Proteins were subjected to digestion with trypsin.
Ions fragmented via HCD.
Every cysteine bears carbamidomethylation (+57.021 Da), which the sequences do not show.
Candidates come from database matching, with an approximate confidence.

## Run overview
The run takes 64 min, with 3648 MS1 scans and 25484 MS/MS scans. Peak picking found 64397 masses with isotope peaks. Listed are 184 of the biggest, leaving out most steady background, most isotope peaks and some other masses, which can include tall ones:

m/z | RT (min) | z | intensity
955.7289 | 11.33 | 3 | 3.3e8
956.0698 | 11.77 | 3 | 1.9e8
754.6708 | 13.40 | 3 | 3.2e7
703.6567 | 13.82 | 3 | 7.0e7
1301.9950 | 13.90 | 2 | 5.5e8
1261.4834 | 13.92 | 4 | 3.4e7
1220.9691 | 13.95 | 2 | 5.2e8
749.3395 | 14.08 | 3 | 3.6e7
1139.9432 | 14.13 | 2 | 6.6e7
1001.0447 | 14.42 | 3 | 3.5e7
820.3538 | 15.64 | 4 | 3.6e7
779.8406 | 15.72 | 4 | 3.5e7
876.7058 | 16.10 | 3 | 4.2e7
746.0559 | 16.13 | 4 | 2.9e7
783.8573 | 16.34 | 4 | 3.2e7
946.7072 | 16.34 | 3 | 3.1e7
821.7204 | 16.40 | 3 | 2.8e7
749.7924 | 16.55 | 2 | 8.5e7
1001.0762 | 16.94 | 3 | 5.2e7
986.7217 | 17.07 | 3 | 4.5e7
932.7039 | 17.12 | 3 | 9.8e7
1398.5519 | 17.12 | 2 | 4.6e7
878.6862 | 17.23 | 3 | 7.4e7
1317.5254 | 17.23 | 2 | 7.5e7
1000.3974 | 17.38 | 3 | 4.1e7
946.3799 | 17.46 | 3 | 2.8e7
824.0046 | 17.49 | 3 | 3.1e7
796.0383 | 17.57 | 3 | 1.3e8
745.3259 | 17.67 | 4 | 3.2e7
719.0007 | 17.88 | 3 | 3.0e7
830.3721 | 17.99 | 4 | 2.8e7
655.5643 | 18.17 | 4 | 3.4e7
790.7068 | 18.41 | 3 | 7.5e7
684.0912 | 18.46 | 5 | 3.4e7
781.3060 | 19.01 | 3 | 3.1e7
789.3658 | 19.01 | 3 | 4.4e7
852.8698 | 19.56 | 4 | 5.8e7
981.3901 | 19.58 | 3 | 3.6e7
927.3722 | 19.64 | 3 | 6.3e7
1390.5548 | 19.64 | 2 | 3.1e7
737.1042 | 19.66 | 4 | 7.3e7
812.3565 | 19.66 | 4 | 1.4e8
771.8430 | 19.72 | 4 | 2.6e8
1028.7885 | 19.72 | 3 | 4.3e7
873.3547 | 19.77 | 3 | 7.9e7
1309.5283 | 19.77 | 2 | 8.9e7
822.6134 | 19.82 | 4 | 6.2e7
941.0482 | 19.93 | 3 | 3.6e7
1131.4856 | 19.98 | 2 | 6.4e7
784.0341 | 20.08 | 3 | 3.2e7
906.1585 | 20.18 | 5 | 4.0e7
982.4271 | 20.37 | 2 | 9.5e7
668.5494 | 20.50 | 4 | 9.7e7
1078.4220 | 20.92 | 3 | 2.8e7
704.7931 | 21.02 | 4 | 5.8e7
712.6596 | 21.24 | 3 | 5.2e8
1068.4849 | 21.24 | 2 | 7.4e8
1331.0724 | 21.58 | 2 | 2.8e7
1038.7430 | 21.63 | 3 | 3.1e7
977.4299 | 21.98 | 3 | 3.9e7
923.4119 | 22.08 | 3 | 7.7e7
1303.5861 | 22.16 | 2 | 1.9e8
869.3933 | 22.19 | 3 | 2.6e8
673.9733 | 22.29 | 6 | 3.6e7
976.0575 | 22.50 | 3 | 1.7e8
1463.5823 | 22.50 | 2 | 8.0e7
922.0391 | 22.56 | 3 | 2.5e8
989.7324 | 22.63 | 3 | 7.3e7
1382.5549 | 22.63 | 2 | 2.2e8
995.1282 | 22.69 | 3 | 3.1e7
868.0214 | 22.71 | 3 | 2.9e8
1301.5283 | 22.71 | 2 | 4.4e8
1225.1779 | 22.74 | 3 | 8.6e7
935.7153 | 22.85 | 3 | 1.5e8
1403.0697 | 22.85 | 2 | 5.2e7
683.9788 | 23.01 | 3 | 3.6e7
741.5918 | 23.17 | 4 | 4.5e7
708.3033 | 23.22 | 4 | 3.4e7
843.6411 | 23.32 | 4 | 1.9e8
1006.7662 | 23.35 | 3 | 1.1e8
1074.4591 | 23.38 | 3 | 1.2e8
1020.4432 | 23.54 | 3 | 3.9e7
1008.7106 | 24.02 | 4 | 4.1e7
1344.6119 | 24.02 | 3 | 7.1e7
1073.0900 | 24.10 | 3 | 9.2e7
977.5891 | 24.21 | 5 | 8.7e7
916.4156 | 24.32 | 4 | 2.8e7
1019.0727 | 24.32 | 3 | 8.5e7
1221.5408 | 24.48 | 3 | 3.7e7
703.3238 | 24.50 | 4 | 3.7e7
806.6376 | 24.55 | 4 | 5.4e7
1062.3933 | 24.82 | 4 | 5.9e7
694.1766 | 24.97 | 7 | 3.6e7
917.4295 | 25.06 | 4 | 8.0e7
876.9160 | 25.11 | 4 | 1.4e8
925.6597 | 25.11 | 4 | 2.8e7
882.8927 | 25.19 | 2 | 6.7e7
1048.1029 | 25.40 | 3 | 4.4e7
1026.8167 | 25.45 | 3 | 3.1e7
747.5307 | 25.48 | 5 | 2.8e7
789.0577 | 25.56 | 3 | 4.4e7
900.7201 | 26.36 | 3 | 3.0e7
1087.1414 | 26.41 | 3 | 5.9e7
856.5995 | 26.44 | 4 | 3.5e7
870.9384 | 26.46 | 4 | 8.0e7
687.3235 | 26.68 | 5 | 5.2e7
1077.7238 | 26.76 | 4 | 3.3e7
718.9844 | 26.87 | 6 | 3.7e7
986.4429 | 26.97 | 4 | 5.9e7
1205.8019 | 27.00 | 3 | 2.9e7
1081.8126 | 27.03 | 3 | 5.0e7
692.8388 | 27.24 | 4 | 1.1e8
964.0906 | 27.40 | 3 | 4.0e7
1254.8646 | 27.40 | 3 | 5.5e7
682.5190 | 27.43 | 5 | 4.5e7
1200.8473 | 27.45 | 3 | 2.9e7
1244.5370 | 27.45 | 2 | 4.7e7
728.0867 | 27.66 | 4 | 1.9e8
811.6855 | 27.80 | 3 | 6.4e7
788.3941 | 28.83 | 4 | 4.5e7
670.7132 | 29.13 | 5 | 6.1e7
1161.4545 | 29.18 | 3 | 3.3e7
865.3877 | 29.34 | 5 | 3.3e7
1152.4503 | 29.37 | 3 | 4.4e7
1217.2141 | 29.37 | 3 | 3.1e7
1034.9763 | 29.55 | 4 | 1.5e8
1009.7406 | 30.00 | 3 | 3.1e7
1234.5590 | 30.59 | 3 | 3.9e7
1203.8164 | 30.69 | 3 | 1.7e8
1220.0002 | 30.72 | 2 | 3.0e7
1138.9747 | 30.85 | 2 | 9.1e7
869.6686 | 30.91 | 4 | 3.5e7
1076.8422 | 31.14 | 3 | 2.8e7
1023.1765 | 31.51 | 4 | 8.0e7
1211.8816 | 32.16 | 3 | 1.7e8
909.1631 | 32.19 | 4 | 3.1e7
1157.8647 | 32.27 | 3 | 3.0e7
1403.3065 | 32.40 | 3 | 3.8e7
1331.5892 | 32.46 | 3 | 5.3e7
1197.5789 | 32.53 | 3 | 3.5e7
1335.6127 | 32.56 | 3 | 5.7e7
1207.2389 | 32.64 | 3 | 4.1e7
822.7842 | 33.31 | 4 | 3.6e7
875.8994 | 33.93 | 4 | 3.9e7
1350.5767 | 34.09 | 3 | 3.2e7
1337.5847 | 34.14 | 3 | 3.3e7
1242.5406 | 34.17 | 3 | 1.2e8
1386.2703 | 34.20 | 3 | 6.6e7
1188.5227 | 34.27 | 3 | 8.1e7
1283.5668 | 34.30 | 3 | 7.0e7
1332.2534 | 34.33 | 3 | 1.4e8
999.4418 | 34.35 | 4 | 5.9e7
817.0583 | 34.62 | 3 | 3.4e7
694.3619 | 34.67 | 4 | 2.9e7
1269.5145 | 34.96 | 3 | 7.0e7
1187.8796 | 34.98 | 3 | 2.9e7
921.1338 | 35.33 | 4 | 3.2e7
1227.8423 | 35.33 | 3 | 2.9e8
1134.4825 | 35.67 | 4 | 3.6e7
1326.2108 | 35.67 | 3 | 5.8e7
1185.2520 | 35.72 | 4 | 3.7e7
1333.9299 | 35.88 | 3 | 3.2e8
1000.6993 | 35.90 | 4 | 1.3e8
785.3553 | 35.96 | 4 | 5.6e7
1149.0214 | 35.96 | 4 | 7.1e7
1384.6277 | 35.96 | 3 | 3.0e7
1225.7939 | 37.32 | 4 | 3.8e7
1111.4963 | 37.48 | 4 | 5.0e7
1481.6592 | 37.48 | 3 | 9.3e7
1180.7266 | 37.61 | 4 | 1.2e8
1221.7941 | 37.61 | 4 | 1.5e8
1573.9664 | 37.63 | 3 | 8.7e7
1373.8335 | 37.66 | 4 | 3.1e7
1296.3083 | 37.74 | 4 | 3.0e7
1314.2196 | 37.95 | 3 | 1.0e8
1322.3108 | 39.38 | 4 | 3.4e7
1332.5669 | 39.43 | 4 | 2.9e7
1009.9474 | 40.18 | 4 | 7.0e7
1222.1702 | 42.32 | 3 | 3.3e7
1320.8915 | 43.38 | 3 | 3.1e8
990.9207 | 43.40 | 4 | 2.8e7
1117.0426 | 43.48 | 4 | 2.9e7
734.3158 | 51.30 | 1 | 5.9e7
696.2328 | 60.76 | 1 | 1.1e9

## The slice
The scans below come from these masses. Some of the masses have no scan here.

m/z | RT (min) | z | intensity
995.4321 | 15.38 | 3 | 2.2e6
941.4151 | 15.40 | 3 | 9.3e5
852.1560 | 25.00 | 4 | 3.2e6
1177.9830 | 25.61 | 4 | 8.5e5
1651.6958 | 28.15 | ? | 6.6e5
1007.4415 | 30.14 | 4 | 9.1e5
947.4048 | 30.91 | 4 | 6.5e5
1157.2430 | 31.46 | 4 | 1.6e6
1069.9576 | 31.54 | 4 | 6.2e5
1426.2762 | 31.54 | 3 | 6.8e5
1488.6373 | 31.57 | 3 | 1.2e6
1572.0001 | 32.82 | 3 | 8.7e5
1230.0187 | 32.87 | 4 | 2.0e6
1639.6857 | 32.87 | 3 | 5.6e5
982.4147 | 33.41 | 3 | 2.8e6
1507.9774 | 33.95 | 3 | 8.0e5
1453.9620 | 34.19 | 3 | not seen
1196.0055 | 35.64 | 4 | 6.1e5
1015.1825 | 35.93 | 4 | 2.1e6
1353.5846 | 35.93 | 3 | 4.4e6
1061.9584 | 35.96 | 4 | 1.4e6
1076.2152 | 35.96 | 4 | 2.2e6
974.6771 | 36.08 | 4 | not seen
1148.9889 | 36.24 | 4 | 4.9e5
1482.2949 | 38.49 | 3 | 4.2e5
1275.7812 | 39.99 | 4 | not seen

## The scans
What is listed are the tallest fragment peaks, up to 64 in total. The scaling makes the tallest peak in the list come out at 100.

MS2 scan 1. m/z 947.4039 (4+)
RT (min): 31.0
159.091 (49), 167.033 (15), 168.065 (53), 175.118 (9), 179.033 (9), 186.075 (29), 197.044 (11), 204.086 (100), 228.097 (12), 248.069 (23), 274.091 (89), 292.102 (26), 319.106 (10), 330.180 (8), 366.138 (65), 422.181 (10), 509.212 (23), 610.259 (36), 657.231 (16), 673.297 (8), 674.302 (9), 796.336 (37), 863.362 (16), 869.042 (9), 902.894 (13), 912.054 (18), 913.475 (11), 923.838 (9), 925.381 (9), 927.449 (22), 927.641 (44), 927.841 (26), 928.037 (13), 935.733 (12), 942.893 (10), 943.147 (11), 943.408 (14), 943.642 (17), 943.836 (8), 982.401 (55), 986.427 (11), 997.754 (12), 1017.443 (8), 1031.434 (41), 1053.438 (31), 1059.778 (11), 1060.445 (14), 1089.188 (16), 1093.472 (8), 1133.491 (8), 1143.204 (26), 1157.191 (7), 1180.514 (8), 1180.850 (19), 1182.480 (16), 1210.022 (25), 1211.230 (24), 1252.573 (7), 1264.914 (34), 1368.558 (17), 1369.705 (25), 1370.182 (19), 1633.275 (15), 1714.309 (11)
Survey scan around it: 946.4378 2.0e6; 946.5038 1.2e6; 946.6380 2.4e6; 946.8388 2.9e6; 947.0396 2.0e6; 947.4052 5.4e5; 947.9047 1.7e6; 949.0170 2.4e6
Proposed sequence: SCAAGARPPASPEPCHGTPCPPYWEAGEWTSCSR
Probability: 90%
Fragment ions: 159.091 imm(W); 175.118 y1+; 248.069 b2+; 319.106 b3+; 422.181 y3+; 509.212 y4+; 610.259 y5+; 673.297 internal PPYWE; 674.302 b7+; 796.336 y6+; 863.362 y14++; 869.042 b24+++; 902.894 b18++; 912.054 b25+++; 925.381 y7+; 935.733 b26+++; 942.893 precursor-H2O++++; 943.147 precursor-NH3++++; 982.401 y8+; 997.754 b28+++; 1031.434 b20++; 1053.438 y9+; 1059.778 b29+++; 1093.472 b30+++; 1180.514 y32+++; 1180.850 y32+++ iso1; 1182.480 y10+; 1210.022 b23++; 1252.573 b13+; 1368.558 y11+

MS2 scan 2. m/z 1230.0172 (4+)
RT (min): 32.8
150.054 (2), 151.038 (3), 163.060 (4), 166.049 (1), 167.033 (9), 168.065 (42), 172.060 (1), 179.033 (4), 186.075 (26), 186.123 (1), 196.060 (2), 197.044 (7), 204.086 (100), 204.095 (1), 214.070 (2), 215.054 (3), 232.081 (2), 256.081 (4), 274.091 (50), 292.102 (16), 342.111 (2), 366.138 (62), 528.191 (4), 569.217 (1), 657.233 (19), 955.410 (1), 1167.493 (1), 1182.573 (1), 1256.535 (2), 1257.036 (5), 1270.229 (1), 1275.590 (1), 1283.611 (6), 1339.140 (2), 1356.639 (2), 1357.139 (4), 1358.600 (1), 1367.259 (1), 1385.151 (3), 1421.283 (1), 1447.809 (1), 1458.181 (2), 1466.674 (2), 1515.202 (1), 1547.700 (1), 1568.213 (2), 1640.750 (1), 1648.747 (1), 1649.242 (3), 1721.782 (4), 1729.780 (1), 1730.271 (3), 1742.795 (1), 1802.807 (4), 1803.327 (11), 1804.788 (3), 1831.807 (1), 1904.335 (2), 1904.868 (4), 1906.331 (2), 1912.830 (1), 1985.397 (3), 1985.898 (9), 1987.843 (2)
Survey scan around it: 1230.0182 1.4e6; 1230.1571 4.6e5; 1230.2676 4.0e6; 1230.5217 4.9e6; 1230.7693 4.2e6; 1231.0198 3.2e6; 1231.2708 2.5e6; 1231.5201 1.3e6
Proposed sequence: none found

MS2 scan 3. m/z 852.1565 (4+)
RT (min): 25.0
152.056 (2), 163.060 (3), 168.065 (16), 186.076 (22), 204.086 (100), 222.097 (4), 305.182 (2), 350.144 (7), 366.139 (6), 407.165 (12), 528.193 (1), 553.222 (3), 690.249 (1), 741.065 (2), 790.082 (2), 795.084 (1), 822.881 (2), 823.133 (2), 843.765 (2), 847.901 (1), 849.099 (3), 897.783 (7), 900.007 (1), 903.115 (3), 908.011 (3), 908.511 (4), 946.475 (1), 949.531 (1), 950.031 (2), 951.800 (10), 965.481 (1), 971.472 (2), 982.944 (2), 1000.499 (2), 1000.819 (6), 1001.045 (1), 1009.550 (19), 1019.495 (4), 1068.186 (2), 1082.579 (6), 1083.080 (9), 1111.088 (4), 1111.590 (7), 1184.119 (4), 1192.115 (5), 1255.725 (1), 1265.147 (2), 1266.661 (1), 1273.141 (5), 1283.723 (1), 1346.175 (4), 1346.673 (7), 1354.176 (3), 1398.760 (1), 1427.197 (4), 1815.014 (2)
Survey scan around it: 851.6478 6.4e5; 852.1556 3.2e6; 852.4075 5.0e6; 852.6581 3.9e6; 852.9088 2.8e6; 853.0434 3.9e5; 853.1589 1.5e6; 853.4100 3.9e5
Proposed sequence: unidentified

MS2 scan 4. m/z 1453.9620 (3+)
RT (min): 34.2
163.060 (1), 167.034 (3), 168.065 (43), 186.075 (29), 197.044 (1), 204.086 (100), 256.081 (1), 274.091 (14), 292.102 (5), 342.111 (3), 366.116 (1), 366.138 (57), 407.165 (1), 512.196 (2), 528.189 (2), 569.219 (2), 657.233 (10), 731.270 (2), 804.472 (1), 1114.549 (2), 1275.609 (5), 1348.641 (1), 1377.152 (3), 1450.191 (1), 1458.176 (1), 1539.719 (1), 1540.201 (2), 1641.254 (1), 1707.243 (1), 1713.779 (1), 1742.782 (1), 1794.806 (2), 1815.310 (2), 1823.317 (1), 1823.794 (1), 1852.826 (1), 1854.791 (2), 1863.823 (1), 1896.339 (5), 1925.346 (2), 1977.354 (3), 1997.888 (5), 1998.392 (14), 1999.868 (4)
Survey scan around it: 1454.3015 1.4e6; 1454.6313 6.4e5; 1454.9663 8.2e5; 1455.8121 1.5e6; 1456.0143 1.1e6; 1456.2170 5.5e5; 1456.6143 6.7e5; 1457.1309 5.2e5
Proposed sequence: none found

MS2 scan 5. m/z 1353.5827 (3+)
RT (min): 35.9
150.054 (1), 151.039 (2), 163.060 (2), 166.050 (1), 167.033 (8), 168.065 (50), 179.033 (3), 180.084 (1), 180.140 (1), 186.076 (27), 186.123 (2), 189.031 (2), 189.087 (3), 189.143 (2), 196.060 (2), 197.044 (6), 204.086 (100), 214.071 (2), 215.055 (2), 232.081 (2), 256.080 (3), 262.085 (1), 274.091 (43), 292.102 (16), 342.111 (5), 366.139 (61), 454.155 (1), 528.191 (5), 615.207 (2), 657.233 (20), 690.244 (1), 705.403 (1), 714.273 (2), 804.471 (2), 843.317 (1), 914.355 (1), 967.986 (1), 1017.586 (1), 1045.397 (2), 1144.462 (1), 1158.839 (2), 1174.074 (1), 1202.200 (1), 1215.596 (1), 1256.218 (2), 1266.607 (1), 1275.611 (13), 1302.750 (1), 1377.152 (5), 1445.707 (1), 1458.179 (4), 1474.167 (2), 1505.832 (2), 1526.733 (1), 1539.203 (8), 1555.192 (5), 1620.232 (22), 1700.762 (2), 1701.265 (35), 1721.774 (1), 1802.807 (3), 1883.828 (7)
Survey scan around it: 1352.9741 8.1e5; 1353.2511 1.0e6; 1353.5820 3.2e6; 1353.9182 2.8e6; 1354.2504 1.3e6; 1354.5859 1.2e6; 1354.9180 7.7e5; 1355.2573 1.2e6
Proposed sequence: LAGKPTHVN[Glycan:HexNAc3Hex5NeuAc1]VSVVMAEVDGTCY picked at isotope +1
Probability: 90%
Fragment ions: 168.065 oxonium HexNAc-2H2O; 186.076 oxonium HexNAc-H2O; 186.123 internal GK; 204.086 oxonium HexNAc; 262.085 internal TC; 274.091 oxonium NeuAc-H2O; 292.102 oxonium NeuAc; 342.111 y2+; 366.139 oxonium HexHexNAc; 528.191 oxonium Hex2HexNAc; 615.207 y5+; 657.233 oxonium HexHexNAcNeuAc; 705.403 b7+; 714.273 y6+; 804.471 b8+; 843.317 y7+; 914.355 y8+; 1017.586 b10+; 1045.397 y9+; 1144.462 y10+; 1174.074 Y0++; 1275.611 Y1++; 1302.750 b13+; 1377.152 Y2++; 1458.179 Y3++; 1539.203 Y4++; 1620.232 Y5++

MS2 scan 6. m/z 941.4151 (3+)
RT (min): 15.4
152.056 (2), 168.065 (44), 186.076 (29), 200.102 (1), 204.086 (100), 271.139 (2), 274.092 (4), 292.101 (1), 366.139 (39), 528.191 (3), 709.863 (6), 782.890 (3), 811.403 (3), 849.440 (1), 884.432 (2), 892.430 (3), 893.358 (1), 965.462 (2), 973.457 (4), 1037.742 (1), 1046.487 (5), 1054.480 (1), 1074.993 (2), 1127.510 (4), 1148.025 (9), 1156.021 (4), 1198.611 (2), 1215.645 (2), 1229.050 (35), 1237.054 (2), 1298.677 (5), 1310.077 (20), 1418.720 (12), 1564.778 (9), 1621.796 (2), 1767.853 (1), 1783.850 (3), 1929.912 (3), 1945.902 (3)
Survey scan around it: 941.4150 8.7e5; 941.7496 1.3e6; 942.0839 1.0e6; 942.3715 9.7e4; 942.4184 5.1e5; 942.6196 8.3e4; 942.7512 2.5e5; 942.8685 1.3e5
Proposed sequence: unidentified

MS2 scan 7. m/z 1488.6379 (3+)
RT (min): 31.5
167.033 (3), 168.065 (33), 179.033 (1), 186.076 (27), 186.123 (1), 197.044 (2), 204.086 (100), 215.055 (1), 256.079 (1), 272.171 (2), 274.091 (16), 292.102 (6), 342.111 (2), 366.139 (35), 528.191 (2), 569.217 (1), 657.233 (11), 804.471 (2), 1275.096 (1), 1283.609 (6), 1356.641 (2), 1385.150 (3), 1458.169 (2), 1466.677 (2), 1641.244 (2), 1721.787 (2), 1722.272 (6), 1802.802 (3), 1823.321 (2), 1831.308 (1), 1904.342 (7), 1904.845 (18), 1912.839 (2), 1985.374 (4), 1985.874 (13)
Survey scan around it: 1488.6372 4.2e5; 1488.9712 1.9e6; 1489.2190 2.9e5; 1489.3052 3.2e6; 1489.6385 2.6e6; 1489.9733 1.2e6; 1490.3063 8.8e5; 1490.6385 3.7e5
Proposed sequence: no peptide assigned

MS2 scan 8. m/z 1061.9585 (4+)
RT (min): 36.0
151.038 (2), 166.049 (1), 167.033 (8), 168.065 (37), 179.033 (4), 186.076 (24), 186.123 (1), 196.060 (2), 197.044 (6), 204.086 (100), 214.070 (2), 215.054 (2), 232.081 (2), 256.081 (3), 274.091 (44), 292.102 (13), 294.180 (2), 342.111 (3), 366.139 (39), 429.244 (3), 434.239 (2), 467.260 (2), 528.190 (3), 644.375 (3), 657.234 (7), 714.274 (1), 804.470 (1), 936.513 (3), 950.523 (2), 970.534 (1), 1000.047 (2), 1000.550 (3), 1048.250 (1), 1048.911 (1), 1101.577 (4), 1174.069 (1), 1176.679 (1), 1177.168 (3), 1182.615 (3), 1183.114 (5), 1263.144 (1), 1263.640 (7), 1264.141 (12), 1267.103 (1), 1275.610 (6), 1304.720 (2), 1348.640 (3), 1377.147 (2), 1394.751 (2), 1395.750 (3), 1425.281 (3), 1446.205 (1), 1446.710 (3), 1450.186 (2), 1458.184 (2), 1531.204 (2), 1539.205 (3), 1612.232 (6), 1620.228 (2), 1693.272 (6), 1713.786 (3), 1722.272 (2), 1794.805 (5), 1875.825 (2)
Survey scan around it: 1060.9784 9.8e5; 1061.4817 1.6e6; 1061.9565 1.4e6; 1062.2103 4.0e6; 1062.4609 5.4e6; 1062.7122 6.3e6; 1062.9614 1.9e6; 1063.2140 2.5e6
Proposed sequence: no peptide assigned

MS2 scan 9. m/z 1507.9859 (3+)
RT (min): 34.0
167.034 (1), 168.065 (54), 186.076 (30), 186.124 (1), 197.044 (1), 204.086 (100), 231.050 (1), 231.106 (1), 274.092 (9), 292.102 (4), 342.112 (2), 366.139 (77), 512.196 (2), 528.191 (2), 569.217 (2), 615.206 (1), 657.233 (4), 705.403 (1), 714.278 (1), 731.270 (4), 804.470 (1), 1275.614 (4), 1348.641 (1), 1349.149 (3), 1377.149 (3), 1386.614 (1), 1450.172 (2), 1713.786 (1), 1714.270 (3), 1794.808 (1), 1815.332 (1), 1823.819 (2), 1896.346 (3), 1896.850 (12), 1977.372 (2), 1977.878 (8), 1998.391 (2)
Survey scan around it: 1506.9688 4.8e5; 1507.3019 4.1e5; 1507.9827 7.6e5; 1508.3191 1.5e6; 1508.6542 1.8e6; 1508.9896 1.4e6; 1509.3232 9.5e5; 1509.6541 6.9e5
Proposed sequence: LAGKPTHVNVSVVMAEVDGTCY plus an N-glycan near 2175 Da; its composition is open
Probability: 90%
Fragment ions: 168.065 oxonium HexNAc-2H2O; 186.076 oxonium HexNAc-H2O; 186.124 internal GK; 204.086 oxonium HexNAc; 342.112 y2+; 366.139 oxonium HexHexNAc; 512.196 oxonium HexHexNAcFuc; 528.191 oxonium Hex2HexNAc; 615.206 y5+; 705.403 b7+; 714.278 y6+; 804.470 b8+; 1275.614 Y1++; 1348.641 Y1+Fuc++; 1349.149 Y1+Fuc++ iso1; 1377.149 Y2++; 1450.172 Y2+Fuc++

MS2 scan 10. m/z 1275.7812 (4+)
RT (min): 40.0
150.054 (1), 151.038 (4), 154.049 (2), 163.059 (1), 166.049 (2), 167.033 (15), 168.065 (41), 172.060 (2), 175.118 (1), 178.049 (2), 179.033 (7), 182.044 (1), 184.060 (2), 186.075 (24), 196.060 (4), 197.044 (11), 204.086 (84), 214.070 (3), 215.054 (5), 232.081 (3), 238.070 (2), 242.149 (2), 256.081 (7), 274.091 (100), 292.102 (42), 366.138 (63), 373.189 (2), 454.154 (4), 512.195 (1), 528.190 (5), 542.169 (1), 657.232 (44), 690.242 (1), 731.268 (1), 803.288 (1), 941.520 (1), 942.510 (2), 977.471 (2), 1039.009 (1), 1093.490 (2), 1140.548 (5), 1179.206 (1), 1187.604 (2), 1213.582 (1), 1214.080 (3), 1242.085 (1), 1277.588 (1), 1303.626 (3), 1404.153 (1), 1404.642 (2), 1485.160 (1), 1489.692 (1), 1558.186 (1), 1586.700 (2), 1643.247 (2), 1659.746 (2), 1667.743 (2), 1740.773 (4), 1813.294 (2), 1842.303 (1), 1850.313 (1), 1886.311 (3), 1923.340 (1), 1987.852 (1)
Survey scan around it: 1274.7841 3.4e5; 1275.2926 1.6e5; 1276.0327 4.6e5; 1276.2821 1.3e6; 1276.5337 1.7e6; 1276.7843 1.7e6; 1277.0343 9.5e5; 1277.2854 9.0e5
Proposed sequence: IQMLSFAGEPLPQNSSMAR, glycosylated (about 3023 Da of glycan, composition uncertain)
Probability: 90%
Fragment ions: 168.065 oxonium HexNAc-2H2O; 175.118 y1+; 186.075 oxonium HexNAc-H2O; 204.086 oxonium HexNAc; 242.149 b2+; 274.091 oxonium NeuAc-H2O; 292.102 oxonium NeuAc; 366.138 oxonium HexHexNAc; 373.189 b3+; 528.190 oxonium Hex2HexNAc; 657.232 oxonium HexHexNAcNeuAc; 977.471 b9+; 1039.009 Y0++; 1140.548 Y1++; 1187.604 b11+; 1242.085 Y2++; 1485.160 Y5++

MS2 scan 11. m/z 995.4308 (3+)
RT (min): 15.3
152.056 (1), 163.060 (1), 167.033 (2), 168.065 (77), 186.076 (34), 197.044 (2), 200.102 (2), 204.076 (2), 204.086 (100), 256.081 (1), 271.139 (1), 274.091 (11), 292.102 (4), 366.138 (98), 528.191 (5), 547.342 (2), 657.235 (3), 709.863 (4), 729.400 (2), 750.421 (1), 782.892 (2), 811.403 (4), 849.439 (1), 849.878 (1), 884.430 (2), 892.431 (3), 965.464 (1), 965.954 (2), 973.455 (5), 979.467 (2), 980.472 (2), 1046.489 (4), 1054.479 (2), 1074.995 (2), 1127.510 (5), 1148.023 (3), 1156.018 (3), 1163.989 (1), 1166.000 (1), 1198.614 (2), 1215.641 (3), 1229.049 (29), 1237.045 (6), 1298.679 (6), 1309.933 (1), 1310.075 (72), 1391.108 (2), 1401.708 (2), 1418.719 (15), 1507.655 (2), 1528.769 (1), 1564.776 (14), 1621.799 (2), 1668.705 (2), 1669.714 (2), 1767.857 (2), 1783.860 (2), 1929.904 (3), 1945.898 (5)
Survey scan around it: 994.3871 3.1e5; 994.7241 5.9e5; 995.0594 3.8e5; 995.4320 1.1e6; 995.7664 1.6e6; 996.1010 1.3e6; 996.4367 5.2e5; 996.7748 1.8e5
Proposed sequence: none found

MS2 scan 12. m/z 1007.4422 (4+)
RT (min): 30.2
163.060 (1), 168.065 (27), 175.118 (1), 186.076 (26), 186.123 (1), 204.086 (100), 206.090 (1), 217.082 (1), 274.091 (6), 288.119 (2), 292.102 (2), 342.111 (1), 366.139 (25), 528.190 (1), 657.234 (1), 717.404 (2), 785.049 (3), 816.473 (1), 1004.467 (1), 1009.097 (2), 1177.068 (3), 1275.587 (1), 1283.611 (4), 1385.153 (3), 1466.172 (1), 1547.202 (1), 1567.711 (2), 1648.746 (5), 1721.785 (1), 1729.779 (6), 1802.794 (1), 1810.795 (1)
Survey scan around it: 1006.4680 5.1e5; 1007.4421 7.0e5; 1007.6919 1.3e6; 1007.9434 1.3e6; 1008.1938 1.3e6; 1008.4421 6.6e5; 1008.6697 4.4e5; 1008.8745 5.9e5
Proposed sequence: unidentified

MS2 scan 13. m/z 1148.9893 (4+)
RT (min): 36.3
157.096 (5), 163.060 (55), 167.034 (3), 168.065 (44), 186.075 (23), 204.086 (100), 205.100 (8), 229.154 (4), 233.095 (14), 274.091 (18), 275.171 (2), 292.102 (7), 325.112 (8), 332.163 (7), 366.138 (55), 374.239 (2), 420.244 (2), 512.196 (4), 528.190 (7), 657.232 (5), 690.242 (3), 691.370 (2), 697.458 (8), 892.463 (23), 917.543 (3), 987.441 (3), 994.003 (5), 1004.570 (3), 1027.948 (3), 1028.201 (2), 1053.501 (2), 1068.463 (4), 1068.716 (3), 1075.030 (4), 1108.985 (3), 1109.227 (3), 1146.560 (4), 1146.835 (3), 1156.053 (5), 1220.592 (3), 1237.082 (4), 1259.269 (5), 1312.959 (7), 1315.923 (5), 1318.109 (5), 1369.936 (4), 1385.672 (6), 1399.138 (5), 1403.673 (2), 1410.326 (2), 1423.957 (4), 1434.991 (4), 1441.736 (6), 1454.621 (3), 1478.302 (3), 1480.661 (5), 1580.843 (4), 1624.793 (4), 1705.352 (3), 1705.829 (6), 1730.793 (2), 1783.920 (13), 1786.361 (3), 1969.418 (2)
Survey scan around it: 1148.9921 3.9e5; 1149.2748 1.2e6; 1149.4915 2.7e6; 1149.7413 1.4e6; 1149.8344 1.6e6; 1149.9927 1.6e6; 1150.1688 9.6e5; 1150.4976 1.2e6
Proposed sequence: IYNWSGYPLLVQK with an N-glycan of about 3010 Da, composition not settled, taking the precursor as the M+2 isotope peak
Probability: 90%
Fragment ions: 168.065 oxonium HexNAc-2H2O; 186.075 oxonium HexNAc-H2O; 204.086 oxonium HexNAc; 275.171 y2+; 366.138 oxonium HexHexNAc; 374.239 y3+; 512.196 oxonium HexHexNAcFuc; 528.190 oxonium Hex2HexNAc; 697.458 y6+; 892.463 Y1++; 917.543 y8+; 994.003 Y2++; 1004.570 y9+; 1075.030 Y3++; 1156.053 Y4++; 1237.082 Y5++; 1580.843 Y0+; 1783.920 Y1+

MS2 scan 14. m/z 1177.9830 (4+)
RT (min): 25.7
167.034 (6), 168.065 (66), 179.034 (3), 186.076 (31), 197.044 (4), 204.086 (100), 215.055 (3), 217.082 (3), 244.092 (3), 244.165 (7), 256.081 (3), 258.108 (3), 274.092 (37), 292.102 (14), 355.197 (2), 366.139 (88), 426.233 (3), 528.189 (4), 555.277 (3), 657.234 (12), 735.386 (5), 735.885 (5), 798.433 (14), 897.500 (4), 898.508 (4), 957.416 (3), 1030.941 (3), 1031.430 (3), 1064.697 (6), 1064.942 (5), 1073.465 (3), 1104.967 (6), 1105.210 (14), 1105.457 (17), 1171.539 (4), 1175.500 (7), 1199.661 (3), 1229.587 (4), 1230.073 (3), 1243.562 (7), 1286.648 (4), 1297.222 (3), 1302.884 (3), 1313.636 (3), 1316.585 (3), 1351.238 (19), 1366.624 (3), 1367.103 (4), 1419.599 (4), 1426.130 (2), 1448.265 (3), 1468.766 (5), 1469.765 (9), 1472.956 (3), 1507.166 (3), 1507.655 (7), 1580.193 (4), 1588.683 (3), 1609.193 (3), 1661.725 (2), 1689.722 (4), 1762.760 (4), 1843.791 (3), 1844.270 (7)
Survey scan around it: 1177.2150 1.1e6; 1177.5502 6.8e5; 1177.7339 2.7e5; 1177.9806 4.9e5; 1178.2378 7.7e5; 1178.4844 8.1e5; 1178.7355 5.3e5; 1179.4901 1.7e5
Proposed sequence: no peptide assigned

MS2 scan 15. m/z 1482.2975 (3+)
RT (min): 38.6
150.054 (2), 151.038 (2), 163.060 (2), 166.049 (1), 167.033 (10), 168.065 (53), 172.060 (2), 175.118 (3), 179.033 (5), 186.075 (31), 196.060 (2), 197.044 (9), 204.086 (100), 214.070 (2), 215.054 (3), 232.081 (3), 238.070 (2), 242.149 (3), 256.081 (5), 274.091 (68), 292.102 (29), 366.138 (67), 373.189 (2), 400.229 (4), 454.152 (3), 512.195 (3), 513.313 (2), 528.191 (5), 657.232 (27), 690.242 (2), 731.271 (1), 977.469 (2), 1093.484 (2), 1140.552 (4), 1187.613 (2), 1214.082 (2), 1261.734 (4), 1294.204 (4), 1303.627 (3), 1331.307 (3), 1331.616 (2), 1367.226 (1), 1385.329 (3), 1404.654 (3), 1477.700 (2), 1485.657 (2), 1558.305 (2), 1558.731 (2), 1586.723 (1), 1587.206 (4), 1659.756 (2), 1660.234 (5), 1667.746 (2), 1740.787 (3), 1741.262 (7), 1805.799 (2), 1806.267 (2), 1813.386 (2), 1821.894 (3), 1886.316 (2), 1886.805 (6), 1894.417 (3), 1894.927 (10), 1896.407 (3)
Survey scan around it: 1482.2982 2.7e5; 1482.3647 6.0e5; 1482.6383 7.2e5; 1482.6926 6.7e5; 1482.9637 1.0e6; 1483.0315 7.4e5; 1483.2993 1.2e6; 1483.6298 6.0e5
Proposed sequence: unknown

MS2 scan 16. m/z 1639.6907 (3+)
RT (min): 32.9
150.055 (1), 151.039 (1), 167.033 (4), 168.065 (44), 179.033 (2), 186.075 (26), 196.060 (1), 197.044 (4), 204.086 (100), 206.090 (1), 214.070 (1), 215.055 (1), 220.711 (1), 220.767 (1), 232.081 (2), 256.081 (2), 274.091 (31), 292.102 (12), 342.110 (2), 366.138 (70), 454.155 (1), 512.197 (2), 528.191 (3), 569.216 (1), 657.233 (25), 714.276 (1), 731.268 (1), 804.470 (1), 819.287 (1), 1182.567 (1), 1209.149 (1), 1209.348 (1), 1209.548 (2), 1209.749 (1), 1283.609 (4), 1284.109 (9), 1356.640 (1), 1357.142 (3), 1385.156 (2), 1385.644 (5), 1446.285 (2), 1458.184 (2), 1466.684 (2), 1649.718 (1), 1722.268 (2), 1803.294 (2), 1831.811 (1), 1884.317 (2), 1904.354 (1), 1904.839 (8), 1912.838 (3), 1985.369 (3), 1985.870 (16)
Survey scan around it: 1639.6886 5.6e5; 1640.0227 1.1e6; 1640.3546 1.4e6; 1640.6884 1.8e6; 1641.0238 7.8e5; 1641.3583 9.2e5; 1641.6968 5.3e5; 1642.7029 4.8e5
Proposed sequence: unassigned

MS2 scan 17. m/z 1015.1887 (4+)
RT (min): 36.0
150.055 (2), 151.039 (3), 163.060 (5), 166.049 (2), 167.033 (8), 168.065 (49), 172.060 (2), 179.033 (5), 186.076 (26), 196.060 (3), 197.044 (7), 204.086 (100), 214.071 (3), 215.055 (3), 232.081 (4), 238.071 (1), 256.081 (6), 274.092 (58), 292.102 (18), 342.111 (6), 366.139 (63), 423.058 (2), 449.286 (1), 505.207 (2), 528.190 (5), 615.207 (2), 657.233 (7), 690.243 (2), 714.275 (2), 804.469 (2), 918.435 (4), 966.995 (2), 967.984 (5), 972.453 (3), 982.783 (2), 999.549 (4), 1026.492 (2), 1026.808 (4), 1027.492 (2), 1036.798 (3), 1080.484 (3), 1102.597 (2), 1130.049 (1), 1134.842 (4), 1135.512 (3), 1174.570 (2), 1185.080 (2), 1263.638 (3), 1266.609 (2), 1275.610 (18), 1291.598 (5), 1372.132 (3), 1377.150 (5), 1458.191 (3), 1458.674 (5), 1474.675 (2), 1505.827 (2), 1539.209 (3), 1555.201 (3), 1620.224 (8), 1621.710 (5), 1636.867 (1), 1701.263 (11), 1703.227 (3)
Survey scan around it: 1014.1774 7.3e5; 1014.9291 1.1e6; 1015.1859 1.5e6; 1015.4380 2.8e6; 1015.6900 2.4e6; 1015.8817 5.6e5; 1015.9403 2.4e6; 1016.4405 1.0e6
Proposed sequence: no reliable match

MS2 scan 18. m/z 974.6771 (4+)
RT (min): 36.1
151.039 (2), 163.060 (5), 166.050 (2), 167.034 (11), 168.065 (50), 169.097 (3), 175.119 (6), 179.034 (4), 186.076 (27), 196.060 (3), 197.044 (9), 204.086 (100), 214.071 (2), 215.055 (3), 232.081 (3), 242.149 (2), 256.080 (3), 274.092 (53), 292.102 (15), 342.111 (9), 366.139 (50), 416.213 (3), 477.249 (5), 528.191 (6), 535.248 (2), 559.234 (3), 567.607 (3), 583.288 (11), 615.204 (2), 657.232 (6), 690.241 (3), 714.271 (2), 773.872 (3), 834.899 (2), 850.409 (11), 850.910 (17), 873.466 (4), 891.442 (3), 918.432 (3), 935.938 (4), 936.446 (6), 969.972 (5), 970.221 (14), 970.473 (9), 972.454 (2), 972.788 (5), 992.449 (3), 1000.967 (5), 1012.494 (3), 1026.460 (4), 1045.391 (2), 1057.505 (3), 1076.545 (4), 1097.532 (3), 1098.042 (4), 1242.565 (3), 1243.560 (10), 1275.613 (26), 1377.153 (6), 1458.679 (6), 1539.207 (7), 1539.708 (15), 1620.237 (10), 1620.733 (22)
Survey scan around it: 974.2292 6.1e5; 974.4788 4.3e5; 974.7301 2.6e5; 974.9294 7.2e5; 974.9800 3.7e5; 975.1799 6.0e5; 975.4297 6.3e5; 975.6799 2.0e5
Proposed sequence: LAGKPTHVN[Glycan:HexNAc3Hex4NeuAc1]VSVVMAEVDGTCY
Probability: 90%
Fragment ions: 168.065 oxonium HexNAc-2H2O; 186.076 oxonium HexNAc-H2O; 204.086 oxonium HexNAc; 242.149 b3+; 274.092 oxonium NeuAc-H2O; 292.102 oxonium NeuAc; 342.111 y2+; 366.139 oxonium HexHexNAc; 528.191 oxonium Hex2HexNAc; 615.204 y5+; 657.232 oxonium HexHexNAcNeuAc; 714.271 y6+; 918.432 Y2+++; 972.454 Y3+++; 972.788 Y3+++ iso1; 1026.460 Y4+++; 1045.391 y9+; 1275.613 Y1++; 1377.153 Y2++; 1539.207 Y4++; 1539.708 Y4++ iso1; 1620.237 Y5++; 1620.733 Y5++ iso1

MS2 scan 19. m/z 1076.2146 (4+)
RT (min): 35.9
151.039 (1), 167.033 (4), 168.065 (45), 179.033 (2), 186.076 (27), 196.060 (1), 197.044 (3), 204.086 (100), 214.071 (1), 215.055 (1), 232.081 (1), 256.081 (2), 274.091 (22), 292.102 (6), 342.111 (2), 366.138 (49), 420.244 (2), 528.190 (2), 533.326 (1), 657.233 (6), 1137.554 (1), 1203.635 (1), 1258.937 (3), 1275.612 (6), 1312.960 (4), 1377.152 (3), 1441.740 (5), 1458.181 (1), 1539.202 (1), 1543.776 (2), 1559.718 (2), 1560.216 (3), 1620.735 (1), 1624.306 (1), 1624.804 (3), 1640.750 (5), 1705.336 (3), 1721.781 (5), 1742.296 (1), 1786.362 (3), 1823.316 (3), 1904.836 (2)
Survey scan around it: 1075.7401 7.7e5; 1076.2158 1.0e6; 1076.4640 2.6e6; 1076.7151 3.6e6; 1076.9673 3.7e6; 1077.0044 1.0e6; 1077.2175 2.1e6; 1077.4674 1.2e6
Proposed sequence: unassigned

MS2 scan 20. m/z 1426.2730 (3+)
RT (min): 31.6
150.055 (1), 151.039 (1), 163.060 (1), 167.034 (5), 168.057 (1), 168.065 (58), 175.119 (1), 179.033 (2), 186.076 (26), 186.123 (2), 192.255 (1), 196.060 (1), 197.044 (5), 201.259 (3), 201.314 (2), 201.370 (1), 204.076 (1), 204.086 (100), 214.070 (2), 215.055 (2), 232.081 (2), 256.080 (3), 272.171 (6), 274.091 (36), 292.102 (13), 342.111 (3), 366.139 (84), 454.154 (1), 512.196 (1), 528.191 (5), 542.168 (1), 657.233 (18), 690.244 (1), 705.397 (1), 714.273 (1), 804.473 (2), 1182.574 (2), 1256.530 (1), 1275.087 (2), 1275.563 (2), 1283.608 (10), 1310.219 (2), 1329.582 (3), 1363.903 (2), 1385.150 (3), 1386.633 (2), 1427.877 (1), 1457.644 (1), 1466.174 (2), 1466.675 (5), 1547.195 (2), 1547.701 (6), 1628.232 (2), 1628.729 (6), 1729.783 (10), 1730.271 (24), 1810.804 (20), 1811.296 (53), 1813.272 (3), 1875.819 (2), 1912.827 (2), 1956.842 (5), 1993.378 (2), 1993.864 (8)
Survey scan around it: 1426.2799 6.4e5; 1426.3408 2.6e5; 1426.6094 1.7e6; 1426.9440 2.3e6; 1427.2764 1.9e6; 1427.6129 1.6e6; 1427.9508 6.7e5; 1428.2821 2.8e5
Proposed sequence: LAGKPTHVNVSVVM[Oxidation]AEVDGTCY, glycosylated (about 1914 Da of glycan, composition uncertain)
Probability: 90%
Fragment ions: 168.065 oxonium HexNAc-2H2O; 186.076 oxonium HexNAc-H2O; 186.123 internal GK; 204.086 oxonium HexNAc; 274.091 oxonium NeuAc-H2O; 292.102 oxonium NeuAc; 342.111 y2+; 366.139 oxonium HexHexNAc; 528.191 oxonium Hex2HexNAc; 657.233 oxonium HexHexNAcNeuAc; 705.397 b7+; 714.273 y6+; 804.473 b8+; 1283.608 Y1++; 1385.150 Y2++; 1466.174 Y3++; 1466.675 Y3++ iso1; 1547.195 Y4++; 1547.701 Y4++ iso1; 1628.232 Y5++; 1628.729 Y5++ iso1; 1993.864 y18+

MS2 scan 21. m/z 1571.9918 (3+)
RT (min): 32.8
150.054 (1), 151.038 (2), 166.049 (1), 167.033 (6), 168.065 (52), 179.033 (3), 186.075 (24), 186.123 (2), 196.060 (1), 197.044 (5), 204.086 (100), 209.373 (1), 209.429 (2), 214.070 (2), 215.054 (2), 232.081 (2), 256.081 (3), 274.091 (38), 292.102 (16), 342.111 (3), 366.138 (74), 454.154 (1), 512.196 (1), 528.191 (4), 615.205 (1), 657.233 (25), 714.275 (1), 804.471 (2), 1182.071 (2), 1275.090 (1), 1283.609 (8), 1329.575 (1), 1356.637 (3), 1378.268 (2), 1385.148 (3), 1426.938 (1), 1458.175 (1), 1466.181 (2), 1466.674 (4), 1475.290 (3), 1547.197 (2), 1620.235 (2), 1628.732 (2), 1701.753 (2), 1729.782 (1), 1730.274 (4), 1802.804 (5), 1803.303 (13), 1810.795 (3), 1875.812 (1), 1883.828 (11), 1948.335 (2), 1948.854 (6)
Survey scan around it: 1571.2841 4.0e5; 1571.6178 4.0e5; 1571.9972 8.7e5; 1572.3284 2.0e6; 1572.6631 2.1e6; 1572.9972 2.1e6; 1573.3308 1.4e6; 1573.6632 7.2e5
Proposed sequence: unidentified

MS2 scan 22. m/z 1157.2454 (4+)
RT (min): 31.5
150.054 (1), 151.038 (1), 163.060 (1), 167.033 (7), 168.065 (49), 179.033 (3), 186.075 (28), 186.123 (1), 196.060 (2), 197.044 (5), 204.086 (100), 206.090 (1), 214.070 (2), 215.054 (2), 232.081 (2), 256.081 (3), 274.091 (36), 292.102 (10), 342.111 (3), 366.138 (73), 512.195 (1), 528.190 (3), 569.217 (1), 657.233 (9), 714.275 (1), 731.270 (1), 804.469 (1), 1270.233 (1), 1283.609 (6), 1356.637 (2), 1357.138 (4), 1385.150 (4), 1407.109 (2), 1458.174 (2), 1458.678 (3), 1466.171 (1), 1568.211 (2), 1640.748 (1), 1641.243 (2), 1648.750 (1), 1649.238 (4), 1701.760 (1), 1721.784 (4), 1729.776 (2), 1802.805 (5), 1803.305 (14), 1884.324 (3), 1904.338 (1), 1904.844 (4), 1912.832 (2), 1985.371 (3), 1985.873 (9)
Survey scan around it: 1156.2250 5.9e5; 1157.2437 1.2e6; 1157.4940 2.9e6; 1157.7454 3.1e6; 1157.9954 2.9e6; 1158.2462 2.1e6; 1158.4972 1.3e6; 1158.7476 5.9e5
Proposed sequence: unidentified

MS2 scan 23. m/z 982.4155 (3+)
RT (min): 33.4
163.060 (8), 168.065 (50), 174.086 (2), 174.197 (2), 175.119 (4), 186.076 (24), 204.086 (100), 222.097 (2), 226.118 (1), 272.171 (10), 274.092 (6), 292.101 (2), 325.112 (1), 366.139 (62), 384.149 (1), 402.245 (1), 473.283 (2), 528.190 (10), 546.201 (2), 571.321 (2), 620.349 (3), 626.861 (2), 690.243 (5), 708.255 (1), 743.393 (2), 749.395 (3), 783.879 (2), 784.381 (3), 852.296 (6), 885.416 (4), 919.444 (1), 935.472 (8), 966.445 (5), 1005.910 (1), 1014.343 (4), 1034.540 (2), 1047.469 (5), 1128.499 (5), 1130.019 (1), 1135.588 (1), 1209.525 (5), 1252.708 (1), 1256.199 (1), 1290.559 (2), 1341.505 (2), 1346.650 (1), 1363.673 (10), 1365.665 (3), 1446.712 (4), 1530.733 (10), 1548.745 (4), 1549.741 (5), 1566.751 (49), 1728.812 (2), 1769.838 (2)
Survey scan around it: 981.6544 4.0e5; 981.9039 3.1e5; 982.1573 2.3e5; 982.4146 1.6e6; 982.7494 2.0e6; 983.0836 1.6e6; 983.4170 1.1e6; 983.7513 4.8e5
Proposed sequence: NNTVWEFANIR plus an N-glycan near 1582 Da; its composition is open
Probability: 90%
Fragment ions: 168.065 oxonium HexNAc-2H2O; 175.119 y1+; 186.076 oxonium HexNAc-H2O; 204.086 oxonium HexNAc; 366.139 oxonium HexHexNAc; 402.245 y3+; 473.283 y4+; 528.190 oxonium Hex2HexNAc; 620.349 y5+; 749.395 y6+; 783.879 Y1++; 784.381 Y1++ iso1; 885.416 Y2++; 935.472 y7+; 966.445 Y3++; 1034.540 y8+; 1047.469 Y4++; 1128.499 Y5++; 1135.588 y9+; 1363.673 Y0+; 1566.751 Y1+; 1769.838 Y2+

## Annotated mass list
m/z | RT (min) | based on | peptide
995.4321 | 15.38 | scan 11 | unknown
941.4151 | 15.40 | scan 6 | unknown
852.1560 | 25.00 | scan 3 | unknown
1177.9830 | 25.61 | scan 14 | unknown
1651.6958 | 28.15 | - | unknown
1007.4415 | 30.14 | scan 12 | unknown
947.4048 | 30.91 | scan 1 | SCAAGARPPASPEPCHGTPCPPYWEAGEWTSCSR
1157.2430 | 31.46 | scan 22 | unknown
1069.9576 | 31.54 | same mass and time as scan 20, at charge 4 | LAGKPTHVNVSVVM[Oxidation]AEVDGTCY, glycosylated (about 1914 Da of glycan, composition uncertain)
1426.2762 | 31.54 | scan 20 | LAGKPTHVNVSVVM[Oxidation]AEVDGTCY, glycosylated (about 1914 Da of glycan, composition uncertain)
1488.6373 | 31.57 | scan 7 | unknown
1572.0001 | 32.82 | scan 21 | unknown
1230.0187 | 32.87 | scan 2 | unknown
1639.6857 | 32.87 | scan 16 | unknown
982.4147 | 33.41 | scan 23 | NNTVWEFANIR, glycosylated (about 1582 Da of glycan, composition uncertain)
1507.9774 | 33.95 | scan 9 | LAGKPTHVNVSVVMAEVDGTCY with an N-glycan of about 2175 Da, composition not settled
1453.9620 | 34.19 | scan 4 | unknown
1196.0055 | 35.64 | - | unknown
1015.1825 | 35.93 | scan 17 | unknown
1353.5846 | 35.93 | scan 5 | LAGKPTHVN[Glycan:HexNAc3Hex5NeuAc1]VSVVMAEVDGTCY picked at isotope +1
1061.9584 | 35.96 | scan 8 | unknown
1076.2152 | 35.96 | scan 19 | unknown
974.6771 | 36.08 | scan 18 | LAGKPTHVN[Glycan:HexNAc3Hex4NeuAc1]VSVVMAEVDGTCY
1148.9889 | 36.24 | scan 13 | IYNWSGYPLLVQK carrying about 3010 Da of N-glycan of unsettled composition, taking the precursor as the M+2 isotope peak
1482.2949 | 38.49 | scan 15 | unknown
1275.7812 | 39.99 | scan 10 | IQMLSFAGEPLPQNSSMAR with an N-glycan of about 3023 Da, composition not settled